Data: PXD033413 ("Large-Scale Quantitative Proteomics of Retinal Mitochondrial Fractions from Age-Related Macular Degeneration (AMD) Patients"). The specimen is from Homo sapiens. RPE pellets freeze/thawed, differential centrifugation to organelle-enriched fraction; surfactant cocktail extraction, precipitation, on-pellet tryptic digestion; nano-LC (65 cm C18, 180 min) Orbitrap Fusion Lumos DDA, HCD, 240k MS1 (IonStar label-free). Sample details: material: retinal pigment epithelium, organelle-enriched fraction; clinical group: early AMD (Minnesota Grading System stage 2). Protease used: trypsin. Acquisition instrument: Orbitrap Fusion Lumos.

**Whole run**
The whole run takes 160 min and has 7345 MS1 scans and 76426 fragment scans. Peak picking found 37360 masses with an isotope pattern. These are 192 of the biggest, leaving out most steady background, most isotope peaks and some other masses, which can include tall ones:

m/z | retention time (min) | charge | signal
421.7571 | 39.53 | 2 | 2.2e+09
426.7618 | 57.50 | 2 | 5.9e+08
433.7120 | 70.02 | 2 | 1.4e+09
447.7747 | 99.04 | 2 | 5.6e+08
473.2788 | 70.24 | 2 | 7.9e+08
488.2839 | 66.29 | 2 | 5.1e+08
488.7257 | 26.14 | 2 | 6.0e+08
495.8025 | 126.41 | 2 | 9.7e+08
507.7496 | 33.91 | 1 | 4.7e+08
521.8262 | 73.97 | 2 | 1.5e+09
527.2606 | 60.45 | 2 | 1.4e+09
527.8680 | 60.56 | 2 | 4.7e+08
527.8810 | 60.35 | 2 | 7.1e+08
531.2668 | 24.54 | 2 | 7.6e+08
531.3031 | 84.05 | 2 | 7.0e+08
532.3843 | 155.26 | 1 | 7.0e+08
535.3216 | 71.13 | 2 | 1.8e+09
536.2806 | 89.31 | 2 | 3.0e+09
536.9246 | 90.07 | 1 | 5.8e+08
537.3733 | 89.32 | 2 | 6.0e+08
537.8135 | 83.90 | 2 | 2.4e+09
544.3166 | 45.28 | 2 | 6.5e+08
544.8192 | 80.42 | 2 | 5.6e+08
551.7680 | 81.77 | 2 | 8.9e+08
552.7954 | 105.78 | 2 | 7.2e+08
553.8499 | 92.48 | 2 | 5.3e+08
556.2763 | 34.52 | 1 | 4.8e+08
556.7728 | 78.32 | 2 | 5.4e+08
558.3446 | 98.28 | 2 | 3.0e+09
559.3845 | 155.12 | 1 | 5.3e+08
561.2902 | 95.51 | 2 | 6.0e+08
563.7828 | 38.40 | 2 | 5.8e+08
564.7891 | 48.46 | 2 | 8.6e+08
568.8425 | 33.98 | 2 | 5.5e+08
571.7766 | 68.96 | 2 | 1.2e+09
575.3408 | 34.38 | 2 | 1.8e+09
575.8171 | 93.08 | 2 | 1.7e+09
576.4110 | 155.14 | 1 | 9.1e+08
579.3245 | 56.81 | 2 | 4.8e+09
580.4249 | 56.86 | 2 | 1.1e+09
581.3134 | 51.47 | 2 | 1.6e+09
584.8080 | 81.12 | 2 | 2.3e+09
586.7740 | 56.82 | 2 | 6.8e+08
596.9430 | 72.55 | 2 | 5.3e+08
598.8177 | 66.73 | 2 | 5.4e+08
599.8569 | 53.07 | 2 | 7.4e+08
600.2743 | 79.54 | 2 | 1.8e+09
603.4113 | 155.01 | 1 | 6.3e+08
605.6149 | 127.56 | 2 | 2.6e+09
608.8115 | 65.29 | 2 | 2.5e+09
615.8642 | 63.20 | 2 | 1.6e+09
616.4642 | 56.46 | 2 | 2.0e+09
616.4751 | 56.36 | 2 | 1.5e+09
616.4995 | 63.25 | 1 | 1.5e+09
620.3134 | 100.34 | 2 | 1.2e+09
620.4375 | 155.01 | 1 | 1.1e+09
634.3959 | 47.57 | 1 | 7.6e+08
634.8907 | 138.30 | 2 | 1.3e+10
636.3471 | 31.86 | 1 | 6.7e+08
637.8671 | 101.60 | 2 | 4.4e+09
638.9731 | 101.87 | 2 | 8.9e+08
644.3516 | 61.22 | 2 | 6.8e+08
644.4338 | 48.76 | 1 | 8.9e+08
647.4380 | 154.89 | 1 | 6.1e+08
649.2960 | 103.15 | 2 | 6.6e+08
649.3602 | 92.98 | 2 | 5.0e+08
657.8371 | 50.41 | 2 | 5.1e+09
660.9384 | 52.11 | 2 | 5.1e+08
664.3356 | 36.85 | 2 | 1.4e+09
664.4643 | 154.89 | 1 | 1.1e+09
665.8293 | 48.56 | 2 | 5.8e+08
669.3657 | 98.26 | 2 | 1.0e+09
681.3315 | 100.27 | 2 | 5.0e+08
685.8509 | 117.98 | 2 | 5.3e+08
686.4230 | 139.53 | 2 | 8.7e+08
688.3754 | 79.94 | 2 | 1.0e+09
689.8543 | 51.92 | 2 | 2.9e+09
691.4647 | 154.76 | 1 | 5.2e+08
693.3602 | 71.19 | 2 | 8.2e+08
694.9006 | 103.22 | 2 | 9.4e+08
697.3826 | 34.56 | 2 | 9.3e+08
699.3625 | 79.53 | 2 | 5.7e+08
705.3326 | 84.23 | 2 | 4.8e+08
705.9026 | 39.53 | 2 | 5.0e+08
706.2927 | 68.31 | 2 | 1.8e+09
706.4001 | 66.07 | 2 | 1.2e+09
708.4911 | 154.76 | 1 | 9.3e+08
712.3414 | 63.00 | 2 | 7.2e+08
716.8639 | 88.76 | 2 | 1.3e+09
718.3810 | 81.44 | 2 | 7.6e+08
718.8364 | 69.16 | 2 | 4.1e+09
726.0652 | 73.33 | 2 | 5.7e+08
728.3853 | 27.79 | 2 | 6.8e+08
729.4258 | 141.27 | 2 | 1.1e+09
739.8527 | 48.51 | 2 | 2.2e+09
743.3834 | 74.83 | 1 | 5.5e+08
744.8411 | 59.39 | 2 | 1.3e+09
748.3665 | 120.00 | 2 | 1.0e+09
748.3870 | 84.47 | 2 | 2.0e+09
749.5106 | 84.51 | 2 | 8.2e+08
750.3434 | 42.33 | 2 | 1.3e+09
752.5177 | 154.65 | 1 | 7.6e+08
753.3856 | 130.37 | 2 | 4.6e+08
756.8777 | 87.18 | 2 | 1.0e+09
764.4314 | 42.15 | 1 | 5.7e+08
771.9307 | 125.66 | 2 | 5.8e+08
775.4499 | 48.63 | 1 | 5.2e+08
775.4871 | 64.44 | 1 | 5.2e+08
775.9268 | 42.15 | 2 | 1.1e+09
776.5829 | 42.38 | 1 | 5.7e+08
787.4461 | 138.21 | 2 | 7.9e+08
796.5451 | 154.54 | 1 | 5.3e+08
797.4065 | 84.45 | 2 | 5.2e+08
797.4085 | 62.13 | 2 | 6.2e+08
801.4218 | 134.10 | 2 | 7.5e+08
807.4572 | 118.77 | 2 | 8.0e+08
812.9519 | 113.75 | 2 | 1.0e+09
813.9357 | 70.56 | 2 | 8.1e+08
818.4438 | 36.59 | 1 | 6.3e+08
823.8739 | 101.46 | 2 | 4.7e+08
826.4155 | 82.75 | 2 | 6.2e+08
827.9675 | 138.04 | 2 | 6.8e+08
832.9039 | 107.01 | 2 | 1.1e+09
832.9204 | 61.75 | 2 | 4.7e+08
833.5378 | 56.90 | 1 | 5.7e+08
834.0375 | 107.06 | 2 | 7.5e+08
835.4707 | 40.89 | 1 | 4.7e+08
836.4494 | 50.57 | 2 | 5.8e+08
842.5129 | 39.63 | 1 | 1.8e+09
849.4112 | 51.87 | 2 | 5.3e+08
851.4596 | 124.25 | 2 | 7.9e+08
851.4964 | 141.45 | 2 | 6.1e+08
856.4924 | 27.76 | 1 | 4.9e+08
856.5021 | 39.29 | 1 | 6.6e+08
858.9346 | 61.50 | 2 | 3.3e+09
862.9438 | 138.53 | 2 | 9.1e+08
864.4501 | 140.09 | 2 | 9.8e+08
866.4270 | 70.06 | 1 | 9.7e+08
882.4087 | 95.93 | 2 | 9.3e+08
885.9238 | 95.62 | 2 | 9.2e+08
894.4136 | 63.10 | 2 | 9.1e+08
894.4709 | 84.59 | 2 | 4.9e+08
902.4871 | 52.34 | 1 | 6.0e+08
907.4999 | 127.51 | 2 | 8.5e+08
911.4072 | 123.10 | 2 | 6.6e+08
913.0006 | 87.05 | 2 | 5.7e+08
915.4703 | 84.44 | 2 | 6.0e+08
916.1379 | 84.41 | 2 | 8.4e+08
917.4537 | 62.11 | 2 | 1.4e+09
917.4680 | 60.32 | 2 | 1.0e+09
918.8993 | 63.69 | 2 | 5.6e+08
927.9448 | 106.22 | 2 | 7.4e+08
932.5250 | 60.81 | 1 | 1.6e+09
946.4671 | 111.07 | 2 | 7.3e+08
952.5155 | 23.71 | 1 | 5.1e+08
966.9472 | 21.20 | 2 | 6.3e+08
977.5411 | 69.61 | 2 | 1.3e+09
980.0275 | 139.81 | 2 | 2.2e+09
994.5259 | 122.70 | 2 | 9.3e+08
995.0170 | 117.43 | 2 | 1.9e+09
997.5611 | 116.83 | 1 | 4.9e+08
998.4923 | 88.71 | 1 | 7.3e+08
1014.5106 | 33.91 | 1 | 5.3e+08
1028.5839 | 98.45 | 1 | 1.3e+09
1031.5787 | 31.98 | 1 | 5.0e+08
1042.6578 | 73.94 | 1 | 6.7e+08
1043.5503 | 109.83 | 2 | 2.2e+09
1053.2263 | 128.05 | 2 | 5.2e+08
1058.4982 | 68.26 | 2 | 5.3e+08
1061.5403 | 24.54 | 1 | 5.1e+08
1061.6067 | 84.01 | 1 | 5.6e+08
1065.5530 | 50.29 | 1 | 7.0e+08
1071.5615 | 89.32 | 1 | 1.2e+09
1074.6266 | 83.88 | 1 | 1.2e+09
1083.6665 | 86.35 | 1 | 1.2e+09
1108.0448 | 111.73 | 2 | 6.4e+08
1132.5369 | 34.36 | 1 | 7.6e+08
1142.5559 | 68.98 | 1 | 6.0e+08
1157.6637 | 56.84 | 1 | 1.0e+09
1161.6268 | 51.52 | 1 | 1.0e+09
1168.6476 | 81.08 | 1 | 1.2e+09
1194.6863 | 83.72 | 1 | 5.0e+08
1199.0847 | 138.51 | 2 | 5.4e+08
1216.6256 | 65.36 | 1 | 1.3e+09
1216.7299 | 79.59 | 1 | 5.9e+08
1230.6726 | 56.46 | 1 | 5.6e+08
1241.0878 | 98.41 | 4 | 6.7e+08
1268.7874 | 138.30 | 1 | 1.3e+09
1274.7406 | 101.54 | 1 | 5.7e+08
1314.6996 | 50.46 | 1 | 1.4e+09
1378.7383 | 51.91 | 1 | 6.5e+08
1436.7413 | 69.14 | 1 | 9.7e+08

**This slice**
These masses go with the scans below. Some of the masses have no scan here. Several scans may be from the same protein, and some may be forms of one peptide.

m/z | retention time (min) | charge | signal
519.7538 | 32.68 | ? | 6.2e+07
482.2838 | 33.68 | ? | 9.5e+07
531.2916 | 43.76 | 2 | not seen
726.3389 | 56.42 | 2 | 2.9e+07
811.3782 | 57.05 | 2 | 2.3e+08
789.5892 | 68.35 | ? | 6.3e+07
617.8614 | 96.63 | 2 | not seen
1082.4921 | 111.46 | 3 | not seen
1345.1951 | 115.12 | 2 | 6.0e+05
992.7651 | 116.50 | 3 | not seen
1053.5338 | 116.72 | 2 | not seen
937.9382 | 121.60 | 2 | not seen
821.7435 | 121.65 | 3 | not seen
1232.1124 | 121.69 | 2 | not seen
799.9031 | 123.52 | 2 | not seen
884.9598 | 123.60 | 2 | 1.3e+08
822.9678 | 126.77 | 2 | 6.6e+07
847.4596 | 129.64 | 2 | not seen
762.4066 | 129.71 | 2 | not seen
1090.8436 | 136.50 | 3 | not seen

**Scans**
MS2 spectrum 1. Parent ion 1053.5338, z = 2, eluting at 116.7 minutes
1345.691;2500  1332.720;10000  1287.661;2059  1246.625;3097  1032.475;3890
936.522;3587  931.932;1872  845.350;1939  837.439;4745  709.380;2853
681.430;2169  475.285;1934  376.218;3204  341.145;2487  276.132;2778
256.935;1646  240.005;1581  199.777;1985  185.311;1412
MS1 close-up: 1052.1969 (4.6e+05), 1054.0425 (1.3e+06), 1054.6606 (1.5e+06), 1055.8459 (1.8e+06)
Sequence: FQTGPENPWLVQAYVSAAK
ID confidence: 90%
Source protein: Endoplasmic reticulum metallopeptidase 1 (ERMP1, Q7Z2K6)
Interpreted peaks:
y12	1332.720
y8	837.439
y9	936.522
y4	376.218
y7	709.380
b2	276.132
PEN internal	341.145
y5	475.285

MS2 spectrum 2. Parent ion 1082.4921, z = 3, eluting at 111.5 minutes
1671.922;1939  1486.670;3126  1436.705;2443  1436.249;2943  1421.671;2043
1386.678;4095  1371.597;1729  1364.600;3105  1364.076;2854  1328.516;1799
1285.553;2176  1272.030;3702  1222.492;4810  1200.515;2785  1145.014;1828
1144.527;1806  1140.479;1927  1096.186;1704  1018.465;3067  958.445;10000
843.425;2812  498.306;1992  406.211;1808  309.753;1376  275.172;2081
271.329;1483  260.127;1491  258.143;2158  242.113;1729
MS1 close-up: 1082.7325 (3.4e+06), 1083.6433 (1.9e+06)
Sequence: IRLDETDDPDDYGDRESGC[Carbamidomethyl]SFVLALMQK
ID confidence: 90%
Source protein: Calpain-1 catalytic subunit (CAPN1, P07384)
Interpreted peaks:
b8	958.445
b21++	1222.492
b22++	1272.030
b24++	1364.076
b7	843.425
b11	1285.553
y2-NH3	258.143
y2	275.172
b4	498.306
y3	406.211
y20++	1144.527

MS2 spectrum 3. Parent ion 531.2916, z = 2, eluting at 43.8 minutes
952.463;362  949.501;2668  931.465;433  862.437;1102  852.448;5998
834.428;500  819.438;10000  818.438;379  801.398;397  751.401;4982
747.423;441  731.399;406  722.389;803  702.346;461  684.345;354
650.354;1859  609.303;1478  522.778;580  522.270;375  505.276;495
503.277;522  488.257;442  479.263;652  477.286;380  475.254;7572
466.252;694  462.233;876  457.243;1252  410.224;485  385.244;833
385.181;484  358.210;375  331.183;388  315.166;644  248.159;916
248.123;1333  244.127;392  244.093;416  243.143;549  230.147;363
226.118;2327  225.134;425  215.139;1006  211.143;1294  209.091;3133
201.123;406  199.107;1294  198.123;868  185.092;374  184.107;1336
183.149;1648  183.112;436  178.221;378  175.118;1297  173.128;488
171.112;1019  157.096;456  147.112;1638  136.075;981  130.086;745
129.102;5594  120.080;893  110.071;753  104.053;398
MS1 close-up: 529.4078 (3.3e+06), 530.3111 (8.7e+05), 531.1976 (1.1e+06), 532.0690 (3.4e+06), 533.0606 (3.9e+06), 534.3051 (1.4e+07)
Sequence: NKPLFFAD[Dehydrated]K
ID confidence: 85%
Source protein: Annexin A6 (ANXA6, P08133)
Interpreted peaks:
y7	819.438
y1-H2O	129.102
b2-NH3	226.118
y1	147.112
y5	609.303
Imm-F	120.080
y4	462.233
y6	722.389
y1-NH3	130.086
LFFA internal	479.263
y3	315.166
prec-NH3++	522.778
b2	243.143
PLFF internal	505.276
y7++	410.224
b6	747.423
b2-H2O	225.134
y2	244.127
PLF internal	358.210

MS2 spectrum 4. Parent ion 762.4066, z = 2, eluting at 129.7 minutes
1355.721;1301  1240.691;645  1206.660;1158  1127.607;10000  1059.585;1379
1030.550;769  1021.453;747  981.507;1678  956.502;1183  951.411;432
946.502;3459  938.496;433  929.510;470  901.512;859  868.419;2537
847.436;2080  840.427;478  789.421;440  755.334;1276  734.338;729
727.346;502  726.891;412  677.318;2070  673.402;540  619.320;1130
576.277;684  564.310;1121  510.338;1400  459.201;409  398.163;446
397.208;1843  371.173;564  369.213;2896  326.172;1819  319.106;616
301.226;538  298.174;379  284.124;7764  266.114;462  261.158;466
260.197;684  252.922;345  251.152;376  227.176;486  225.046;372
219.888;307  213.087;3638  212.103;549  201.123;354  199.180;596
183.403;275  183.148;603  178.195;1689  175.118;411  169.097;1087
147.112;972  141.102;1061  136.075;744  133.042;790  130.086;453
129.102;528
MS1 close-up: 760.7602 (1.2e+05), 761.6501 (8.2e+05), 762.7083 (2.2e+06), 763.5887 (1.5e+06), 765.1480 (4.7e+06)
Sequence: APDLPEDLYHLIK
ID confidence: 99%
Source protein: Small ribosomal subunit protein uS15 (RPS13, P62277)
Interpreted peaks:
y9	1127.607
b3	284.124
PD internal	213.087
a4	369.213
b4	397.208
PDL internal	326.172
y4	510.338
y11	1355.721
PEDLYH internal	755.334
y9++	564.310
b2	169.097
a2	141.102
y1	147.112
y7	901.512
y8	1030.550
Imm-Y	136.075
y2	260.197
b10++	576.277
y10	1240.691
LI-CO internal	199.180
y5	673.402
y1-H2O	129.102
LI internal	227.176
b3-H2O	266.114
y1-NH3	130.086
y12++	726.891
HL internal	251.152

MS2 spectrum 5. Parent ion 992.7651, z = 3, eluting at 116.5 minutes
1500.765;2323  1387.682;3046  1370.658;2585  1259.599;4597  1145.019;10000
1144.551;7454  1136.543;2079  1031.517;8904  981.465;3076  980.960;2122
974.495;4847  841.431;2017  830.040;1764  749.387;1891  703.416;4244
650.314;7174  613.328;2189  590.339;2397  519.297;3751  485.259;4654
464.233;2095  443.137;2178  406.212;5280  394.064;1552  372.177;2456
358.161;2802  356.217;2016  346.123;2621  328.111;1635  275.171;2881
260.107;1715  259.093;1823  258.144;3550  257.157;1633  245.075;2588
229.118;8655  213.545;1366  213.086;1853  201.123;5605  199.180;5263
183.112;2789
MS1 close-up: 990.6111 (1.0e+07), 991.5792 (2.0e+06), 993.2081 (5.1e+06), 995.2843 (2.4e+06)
Sequence: LDETDDPDDYGDRESGC[Carbamidomethyl]SFVLALMQK
ID confidence: 90%
Source protein: Calpain-1 catalytic subunit (CAPN1, P07384)
Interpreted peaks:
b2	229.118
a2	201.123
y3	406.212
y6	703.416
y4	519.297
y2-NH3	258.144
y17++ M+1	981.465
y2	275.171
b3	358.161
DET internal	346.123
y5	590.339
y17++	980.960
Further peaks fit a co-eluting peptide: IIEELQDLGPQVWSETK/2 at m/z 993.01, with b3 356.217, y4 464.233, b4 485.259, y5 650.314, y6 749.387, b7 841.431, y8 974.495, y9 1031.517, y12 1387.682, y13 1500.765

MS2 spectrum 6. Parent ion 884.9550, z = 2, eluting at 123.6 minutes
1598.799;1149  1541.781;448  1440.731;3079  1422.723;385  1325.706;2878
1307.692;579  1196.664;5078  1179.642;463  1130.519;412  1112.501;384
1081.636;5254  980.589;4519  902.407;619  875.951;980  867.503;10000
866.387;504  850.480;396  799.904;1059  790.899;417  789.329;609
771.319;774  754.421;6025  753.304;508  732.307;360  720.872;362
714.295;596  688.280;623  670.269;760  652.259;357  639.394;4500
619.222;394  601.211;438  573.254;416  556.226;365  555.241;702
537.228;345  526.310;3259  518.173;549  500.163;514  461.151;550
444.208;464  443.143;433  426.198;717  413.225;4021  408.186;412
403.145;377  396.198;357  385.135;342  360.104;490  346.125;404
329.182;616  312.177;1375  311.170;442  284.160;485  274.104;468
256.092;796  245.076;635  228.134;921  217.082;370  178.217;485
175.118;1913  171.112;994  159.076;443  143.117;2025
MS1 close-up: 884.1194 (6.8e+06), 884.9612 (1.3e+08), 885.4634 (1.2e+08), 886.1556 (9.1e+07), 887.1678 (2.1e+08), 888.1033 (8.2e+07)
Sequence: GLGTDEDTIIDIITHR
ID confidence: 99%
Source protein: Annexin A6 (ANXA6, P08133)
Interpreted peaks:
y7	867.503
y6	754.421
y9	1081.636
y10	1196.664
y8	980.589
y5	639.394
y3	413.225
y4	526.310
y12	1440.731
y11	1325.706
a2	143.117
y1	175.118
y2	312.177
y14	1598.799
y14++	799.904
b2	171.112
prec-H2O++	875.951
b3	228.134
GTD-H2O internal	256.092
b8-H2O	771.319
b7-H2O	670.269
b5-H2O	426.198
b6-H2O	555.241
DE internal	245.076
b7	688.280
b9	902.407
b4	329.182
b8	789.329
y11-H2O	1307.692
TDED internal	461.151
DED internal	360.104
GTD internal	274.104
b5	444.208
y10-NH3	1179.642
y13	1541.781
GT internal	159.076
b4-H2O	311.170
y14-H2O++	790.899
b6	573.254
b11	1130.519
TDE internal	346.125
y7-NH3	850.480
y12-H2O	1422.723
b11-H2O	1112.501
GTDE internal	403.145
TD internal	217.082
y12++	720.872
y3-NH3	396.198

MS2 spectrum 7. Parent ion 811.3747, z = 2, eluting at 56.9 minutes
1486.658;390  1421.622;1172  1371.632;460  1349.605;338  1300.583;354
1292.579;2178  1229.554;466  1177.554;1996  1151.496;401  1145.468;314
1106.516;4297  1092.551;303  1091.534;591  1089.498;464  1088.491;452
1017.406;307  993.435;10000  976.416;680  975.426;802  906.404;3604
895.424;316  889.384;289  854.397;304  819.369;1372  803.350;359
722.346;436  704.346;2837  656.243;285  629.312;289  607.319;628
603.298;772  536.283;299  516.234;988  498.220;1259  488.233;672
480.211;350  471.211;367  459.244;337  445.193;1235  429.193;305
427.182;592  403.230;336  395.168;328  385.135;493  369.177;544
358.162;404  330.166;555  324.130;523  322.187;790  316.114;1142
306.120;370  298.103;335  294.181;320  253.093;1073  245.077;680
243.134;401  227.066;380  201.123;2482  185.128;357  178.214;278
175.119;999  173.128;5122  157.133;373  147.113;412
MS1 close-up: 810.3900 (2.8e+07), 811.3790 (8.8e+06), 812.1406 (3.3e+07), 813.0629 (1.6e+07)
Sequence: SLEDALSSDTSGHFR
ID confidence: 99%
Source protein: Annexin A6 (ANXA6, P08133)
Interpreted peaks:
y9	993.435
a2	173.128
y10	1106.516
y8	906.404
y6	704.346
b2	201.123
y12	1292.579
y11	1177.554
y7	819.369
b5-H2O	498.220
b4	445.193
y13	1421.622
EDA internal	316.114
y1	175.119
b5	516.234
y9-H2O	975.426
y2	322.187
y5	603.298
ED internal	245.077
y9-NH3	976.416
a5	488.233
b4-H2O	427.182
b3	330.166
y10-NH3	1089.498
LED internal	358.162
LE internal	243.134
ED-H2O internal	227.066
AL-CO internal	157.133
AL internal	185.128
y3	459.244
EDA-H2O internal	298.103
b6	629.312
y8-NH3	889.384

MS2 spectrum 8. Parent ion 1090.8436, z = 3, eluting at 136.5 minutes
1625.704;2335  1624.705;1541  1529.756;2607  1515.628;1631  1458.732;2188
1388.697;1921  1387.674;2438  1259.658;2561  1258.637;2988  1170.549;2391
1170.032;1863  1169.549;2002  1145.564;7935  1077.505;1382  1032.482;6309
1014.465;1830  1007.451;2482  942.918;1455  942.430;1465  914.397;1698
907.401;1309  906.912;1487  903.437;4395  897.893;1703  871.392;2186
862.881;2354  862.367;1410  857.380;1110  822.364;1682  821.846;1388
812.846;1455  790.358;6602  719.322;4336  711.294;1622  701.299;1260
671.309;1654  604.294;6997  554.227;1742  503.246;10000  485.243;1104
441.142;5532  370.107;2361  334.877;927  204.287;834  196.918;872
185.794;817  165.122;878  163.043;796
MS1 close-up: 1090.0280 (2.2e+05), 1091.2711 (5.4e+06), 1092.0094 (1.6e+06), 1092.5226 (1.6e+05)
Sequence: EEGGENLDQAREDAQVAAEILEIADTPSGDK
ID confidence: 90%
Source protein: Annexin A6 (ANXA6, P08133)
Interpreted peaks:
y5	503.246
y11	1145.564
y6	604.294
y8	790.358
y10	1032.482
y9	903.437
y7	719.322
y12	1258.637
y15	1529.756
y13	1387.674
b16-NH3++	862.881
b15-H2O M+1	1625.704
y14	1458.732
b16++	871.392
y10-H2O	1014.465
b17-H2O++	897.893
b7-H2O	711.294
b15-H2O	1624.705
b17++	906.912
b18++	942.430
b15-H2O++	812.846
b16-H2O++	862.367
b15++	821.846
y7-H2O	701.299
y5-H2O	485.243

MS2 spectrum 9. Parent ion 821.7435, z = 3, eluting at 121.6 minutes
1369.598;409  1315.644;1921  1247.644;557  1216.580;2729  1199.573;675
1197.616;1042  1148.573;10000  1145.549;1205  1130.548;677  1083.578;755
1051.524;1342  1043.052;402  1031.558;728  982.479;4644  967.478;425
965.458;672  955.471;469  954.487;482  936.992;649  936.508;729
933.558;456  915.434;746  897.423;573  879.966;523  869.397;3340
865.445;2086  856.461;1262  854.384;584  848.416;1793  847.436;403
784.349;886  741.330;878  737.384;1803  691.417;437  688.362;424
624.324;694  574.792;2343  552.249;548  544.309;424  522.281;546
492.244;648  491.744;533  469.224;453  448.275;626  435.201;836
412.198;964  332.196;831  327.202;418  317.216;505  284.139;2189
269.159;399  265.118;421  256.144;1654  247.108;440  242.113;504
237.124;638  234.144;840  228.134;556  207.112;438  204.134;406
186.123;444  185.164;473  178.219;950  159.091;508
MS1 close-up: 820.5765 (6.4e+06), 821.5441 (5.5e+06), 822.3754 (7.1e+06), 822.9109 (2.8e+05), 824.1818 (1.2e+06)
Sequence: KAFC[Carbamidomethyl]SFQIYAVPWQGTMTLSK
ID confidence: 99%
Source protein: Cystatin-C (CST3, P01034)
Interpreted peaks:
y10	1148.573
b8	982.479
b7	869.397
b10	1216.580
y10++	574.792
PW internal	284.139
y8	865.445
b11	1315.644
y7	737.384
y8-NH3	848.416
PW-CO internal	256.144
y9	1051.524
b9	1145.549
PWQ internal	412.198
b6	741.330
y2	234.144
b7++	435.201
y11++	624.324
b8-NH3	965.458
b8++ M+1	492.244
y4	448.275
y11	1247.644
b8++	491.744
Imm-W	159.091
a8	954.487
y8-H2O	847.436

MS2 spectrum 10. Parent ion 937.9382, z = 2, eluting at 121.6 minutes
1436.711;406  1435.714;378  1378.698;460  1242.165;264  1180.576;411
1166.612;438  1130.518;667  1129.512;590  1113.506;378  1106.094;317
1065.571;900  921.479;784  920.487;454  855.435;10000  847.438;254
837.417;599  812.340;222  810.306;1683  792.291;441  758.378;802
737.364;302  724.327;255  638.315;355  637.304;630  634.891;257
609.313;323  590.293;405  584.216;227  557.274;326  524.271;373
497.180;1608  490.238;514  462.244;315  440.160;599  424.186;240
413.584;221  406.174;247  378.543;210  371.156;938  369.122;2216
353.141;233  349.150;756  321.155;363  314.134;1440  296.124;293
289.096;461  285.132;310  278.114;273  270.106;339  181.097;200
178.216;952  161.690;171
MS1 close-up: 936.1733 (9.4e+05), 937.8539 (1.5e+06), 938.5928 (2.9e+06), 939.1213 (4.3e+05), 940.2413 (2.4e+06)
Sequence: none found

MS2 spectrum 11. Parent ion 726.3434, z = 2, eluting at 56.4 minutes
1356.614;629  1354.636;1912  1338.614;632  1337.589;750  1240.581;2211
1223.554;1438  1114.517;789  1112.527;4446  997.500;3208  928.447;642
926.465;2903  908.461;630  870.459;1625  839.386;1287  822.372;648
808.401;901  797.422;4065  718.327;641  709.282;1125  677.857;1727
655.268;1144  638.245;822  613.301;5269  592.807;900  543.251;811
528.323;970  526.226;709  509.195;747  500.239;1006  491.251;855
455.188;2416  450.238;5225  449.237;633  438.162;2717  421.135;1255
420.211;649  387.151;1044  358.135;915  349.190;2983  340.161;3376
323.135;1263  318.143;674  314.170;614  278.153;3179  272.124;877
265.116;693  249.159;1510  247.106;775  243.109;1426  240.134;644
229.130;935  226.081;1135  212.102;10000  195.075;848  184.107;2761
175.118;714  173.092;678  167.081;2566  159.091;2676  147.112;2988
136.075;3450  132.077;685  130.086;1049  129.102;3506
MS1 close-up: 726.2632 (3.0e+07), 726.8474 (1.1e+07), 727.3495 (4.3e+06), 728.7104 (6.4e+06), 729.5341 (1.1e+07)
Sequence: PNQDAEALYTAMK
ID confidence: 99%
Source protein: Annexin A6 (ANXA6, P08133)
Interpreted peaks:
b2	212.102
y5	613.301
y4	450.238
y10	1112.527
y7	797.422
y1-H2O	129.102
Imm-Y	136.075
b3	340.161
y9	997.500
y2	278.153
y1	147.112
y3	349.190
y8	926.465
a2	184.107
b4-NH3	438.162
b4	455.188
y11	1240.581
y12	1354.636
y11-NH3	1223.554
NQ internal	243.109
b8	839.386
b3-NH3	323.135
b6	655.268
b7-NH3	709.282
y1-NH3	130.086
DAEA internal	387.151
NQD internal	358.135
AEA internal	272.124
b2-NH3	195.075
b6-NH3	638.245
YT-H2O internal	247.106
b5-NH3	509.195
b5	526.226
YT internal	265.116
TA internal	173.092
ALYT internal	449.237
y8-H2O	908.461
EAL internal	314.170

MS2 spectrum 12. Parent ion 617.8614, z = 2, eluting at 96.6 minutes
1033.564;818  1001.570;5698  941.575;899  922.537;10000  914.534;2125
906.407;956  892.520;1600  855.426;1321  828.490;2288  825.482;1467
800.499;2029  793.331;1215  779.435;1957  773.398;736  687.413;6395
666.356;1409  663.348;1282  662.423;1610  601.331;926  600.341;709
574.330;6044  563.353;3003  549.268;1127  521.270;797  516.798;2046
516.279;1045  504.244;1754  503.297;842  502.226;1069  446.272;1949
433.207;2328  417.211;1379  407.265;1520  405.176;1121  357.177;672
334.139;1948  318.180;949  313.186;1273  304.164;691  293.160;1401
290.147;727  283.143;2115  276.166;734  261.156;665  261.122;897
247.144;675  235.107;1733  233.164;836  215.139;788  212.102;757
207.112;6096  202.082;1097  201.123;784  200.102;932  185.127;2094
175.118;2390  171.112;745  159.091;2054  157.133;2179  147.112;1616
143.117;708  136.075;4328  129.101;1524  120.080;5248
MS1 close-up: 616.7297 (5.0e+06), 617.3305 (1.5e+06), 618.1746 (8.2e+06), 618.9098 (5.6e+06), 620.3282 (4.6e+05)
Sequence: LAQPYVGVFLK
ID confidence: 99%
Source protein: Lon protease homolog, mitochondrial (LONP1, P36776)
Interpreted peaks:
y8	922.537
Imm-F	120.080
Imm-Y	136.075
y5	563.353
a2	157.133
b2	185.127
y1	147.112
y6	662.423
y1-H2O	129.101
y3	407.265
y7	825.482
PYVG internal	417.211
PYVGVF internal	663.348
b3	313.186
PYVGV internal	516.279
y9-NH3	1033.564
GVF internal	304.164

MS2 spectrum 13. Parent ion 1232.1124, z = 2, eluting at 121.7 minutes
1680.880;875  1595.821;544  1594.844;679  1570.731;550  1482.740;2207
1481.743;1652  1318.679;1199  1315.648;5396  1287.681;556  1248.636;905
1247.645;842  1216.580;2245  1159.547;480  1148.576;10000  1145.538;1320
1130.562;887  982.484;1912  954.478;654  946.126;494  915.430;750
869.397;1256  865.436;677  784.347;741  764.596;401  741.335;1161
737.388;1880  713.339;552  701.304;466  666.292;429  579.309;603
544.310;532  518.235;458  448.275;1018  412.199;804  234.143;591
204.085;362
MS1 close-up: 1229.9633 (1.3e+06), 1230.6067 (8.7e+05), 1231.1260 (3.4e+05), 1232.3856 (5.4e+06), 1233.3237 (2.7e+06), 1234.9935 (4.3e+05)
Same neutral mass as scan 9, in a different charge state and at about the same time. Shared peaks include that scan's b10, b11, y2, y4, y7, y8, y10 and y11.
Sequence: KAFC[Carbamidomethyl]SFQIYAVPWQGTMTLSK
ID confidence: 99%
Source protein: Cystatin-C (CST3, P01034)
Interpreted peaks:
y10	1148.576
b11	1315.648
b10	1216.580
y13 M+1	1482.740
b8	982.484
y7	737.388
y13	1481.743
b9	1145.538
b7	869.397
y12	1318.679
b6	741.335
y4	448.275
y10-H2O	1130.562
y11	1247.645
PWQ internal	412.199
y14	1594.844
y8	865.436
y5	579.309
y2	234.143
a6	713.339
y20-NH3++	1159.547
PWQGTM internal	701.304

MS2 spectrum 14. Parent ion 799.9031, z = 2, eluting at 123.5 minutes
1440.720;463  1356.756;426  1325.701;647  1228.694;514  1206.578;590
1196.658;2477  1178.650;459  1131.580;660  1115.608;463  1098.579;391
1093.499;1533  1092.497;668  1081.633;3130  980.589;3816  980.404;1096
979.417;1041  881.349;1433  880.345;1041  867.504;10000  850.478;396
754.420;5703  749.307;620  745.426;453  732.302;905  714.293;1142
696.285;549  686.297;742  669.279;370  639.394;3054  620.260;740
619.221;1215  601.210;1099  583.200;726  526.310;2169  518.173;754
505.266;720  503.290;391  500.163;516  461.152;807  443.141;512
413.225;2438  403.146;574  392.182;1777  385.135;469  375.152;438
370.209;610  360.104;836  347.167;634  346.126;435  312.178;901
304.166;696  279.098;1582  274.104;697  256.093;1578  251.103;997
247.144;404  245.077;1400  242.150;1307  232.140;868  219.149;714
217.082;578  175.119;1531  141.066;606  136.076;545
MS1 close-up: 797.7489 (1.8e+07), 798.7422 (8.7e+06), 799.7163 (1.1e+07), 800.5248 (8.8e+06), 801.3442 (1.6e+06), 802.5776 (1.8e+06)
Against scan 6, this peptide measures about 170.10 Da lighter. The peaks in common include that scan's y5, y6, y7, y8, y9, y10, y11 and y12. Shifted by that mass: scan 6's b5 to 274.104 (b3 here), b6 to 403.146 (b4 here), b7 to 518.173 (b5 here), b8 to 619.221 (b6 here), b9 to 732.302 (b7 here).
Sequence: GTDEDTIIDIITHR
ID confidence: 99%
Source protein: Annexin A6 (ANXA6, P08133)
Interpreted peaks:
y7	867.504
y6	754.420
y8	980.589
y9	1081.633
y5	639.394
y10	1196.658
y3	413.225
y4	526.310
b3-H2O	256.093
y1	175.119
DE internal	245.077
b6	619.221
b7-H2O	714.293
b6-H2O	601.210
b7	732.302
y2	312.178
DED internal	360.104
TDED internal	461.152
b5	518.173
b3	274.104
y11	1325.701
b2-H2O	141.066
TD internal	217.082
b4	403.146
b5-H2O	500.163
b4-H2O	385.135
y12	1440.720
y10-H2O	1178.650
a4	375.152
TDE internal	346.126
y7-NH3	850.478

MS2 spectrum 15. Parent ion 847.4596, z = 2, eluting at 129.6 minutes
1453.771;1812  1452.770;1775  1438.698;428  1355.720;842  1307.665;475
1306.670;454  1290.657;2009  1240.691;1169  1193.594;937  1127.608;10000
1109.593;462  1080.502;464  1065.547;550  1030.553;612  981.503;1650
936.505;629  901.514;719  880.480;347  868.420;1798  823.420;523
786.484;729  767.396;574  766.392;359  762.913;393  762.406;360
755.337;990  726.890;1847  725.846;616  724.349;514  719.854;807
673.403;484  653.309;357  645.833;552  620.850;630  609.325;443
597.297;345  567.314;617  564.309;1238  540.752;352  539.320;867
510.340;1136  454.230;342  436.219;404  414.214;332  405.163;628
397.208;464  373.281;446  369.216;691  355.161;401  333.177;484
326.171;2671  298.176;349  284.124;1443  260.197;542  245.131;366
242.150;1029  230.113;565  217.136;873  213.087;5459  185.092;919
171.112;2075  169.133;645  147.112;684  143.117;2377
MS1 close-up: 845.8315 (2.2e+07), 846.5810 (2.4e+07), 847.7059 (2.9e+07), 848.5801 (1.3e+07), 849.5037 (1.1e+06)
Against scan 4, the neutral mass is about 170.11 Da heavier. The peaks in common include that scan's y5, y7, y8, y9, y9++, y10, y11 and y12++. Shifted by that mass: scan 4's b3 to 454.230 (b5 here), b4 to 567.314 (b6 here).
Sequence: GLAPDLPEDLYHLIK
ID confidence: 99%
Source protein: Small ribosomal subunit protein uS15 (RPS13, P62277)
Interpreted peaks:
y9	1127.608
PD internal	213.087
PDL internal	326.171
a2	143.117
b2	171.112
y12++	726.890
y12 M+1	1453.771
y12	1452.770
APD internal	284.124
y9++	564.309
y10	1240.691
y4	510.340
b3	242.150
PEDLYH internal	755.337
PD-CO internal	185.092
a6	539.320
y11	1355.720
y6	786.484
y7	901.514
y1	147.112
y10++	620.850
b6	567.314
y8	1030.553
y2	260.197
y5	673.403
LAPD internal	397.208
y9-H2O	1109.593
y3	373.281
b5-H2O	436.219
y13++ M+1	762.913
y13++	762.406
b5	454.230
LYH internal	414.214
Further peaks fit a co-eluting peptide: LMC[Carbamidomethyl]PQEIVDYIADK/2 at m/z 847.91, with b2 245.131, y3 333.177, b3 405.163, y5 609.325, y6 724.349, y7 823.420, y8 936.505, y9 1065.547, y11 1290.657

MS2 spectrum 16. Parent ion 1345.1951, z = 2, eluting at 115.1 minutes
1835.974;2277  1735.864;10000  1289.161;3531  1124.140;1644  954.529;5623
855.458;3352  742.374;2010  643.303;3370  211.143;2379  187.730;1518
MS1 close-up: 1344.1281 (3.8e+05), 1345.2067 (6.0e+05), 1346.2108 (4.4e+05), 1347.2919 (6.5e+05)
Sequence: LPPGEYVVVPSTFEPNKEGDFVLR
ID confidence: 60%
Source protein: Calpain-1 catalytic subunit (CAPN1, P07384), if the peptide is right
Interpreted peaks:
y15	1735.864
b9	954.529
b8	855.458
b2	211.143

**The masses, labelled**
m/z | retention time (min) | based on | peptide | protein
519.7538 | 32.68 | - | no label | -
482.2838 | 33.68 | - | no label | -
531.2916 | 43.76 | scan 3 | NKPLFFAD[Dehydrated]K | ANXA6
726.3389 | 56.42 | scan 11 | PNQDAEALYTAMK | ANXA6
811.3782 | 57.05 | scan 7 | SLEDALSSDTSGHFR | ANXA6
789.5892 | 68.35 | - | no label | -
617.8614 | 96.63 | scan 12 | LAQPYVGVFLK | LONP1
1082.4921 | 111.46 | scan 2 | IRLDETDDPDDYGDRESGC[Carbamidomethyl]SFVLALMQK | CAPN1
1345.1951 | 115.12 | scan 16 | LPPGEYVVVPSTFEPNKEGDFVLR (uncertain) | CAPN1, if the peptide is right
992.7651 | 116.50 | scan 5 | LDETDDPDDYGDRESGC[Carbamidomethyl]SFVLALMQK | CAPN1
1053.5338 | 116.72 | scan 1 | FQTGPENPWLVQAYVSAAK | ERMP1
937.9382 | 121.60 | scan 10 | no label | -
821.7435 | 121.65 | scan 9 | KAFC[Carbamidomethyl]SFQIYAVPWQGTMTLSK | CST3
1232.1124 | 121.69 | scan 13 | KAFC[Carbamidomethyl]SFQIYAVPWQGTMTLSK | CST3
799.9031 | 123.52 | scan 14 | GTDEDTIIDIITHR | ANXA6
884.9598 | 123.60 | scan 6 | GLGTDEDTIIDIITHR | ANXA6
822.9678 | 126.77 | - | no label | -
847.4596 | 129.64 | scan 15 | GLAPDLPEDLYHLIK | RPS13
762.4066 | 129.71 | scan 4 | APDLPEDLYHLIK | RPS13
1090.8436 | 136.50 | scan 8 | EEGGENLDQAREDAQVAAEILEIADTPSGDK | ANXA6

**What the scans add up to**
- Scans 2 and 5: 2 peptides of Calpain-1 catalytic subunit (CAPN1, P07384). These scans cover residues 399-426 of its 714 residues. Scan 16 may belong here too.
- Scans 3, 6, 7, 8, 11 and 14: 6 peptides of Annexin A6 (ANXA6, P08133). These scans cover residues 22-34, 378-393, 484-498, 510-540 and 599-607 of its 673 residues.
- Scans 4 and 15: 2 peptides of Small ribosomal subunit protein uS15 (RPS13, P62277). These scans cover residues 79-93 of its 151 residues.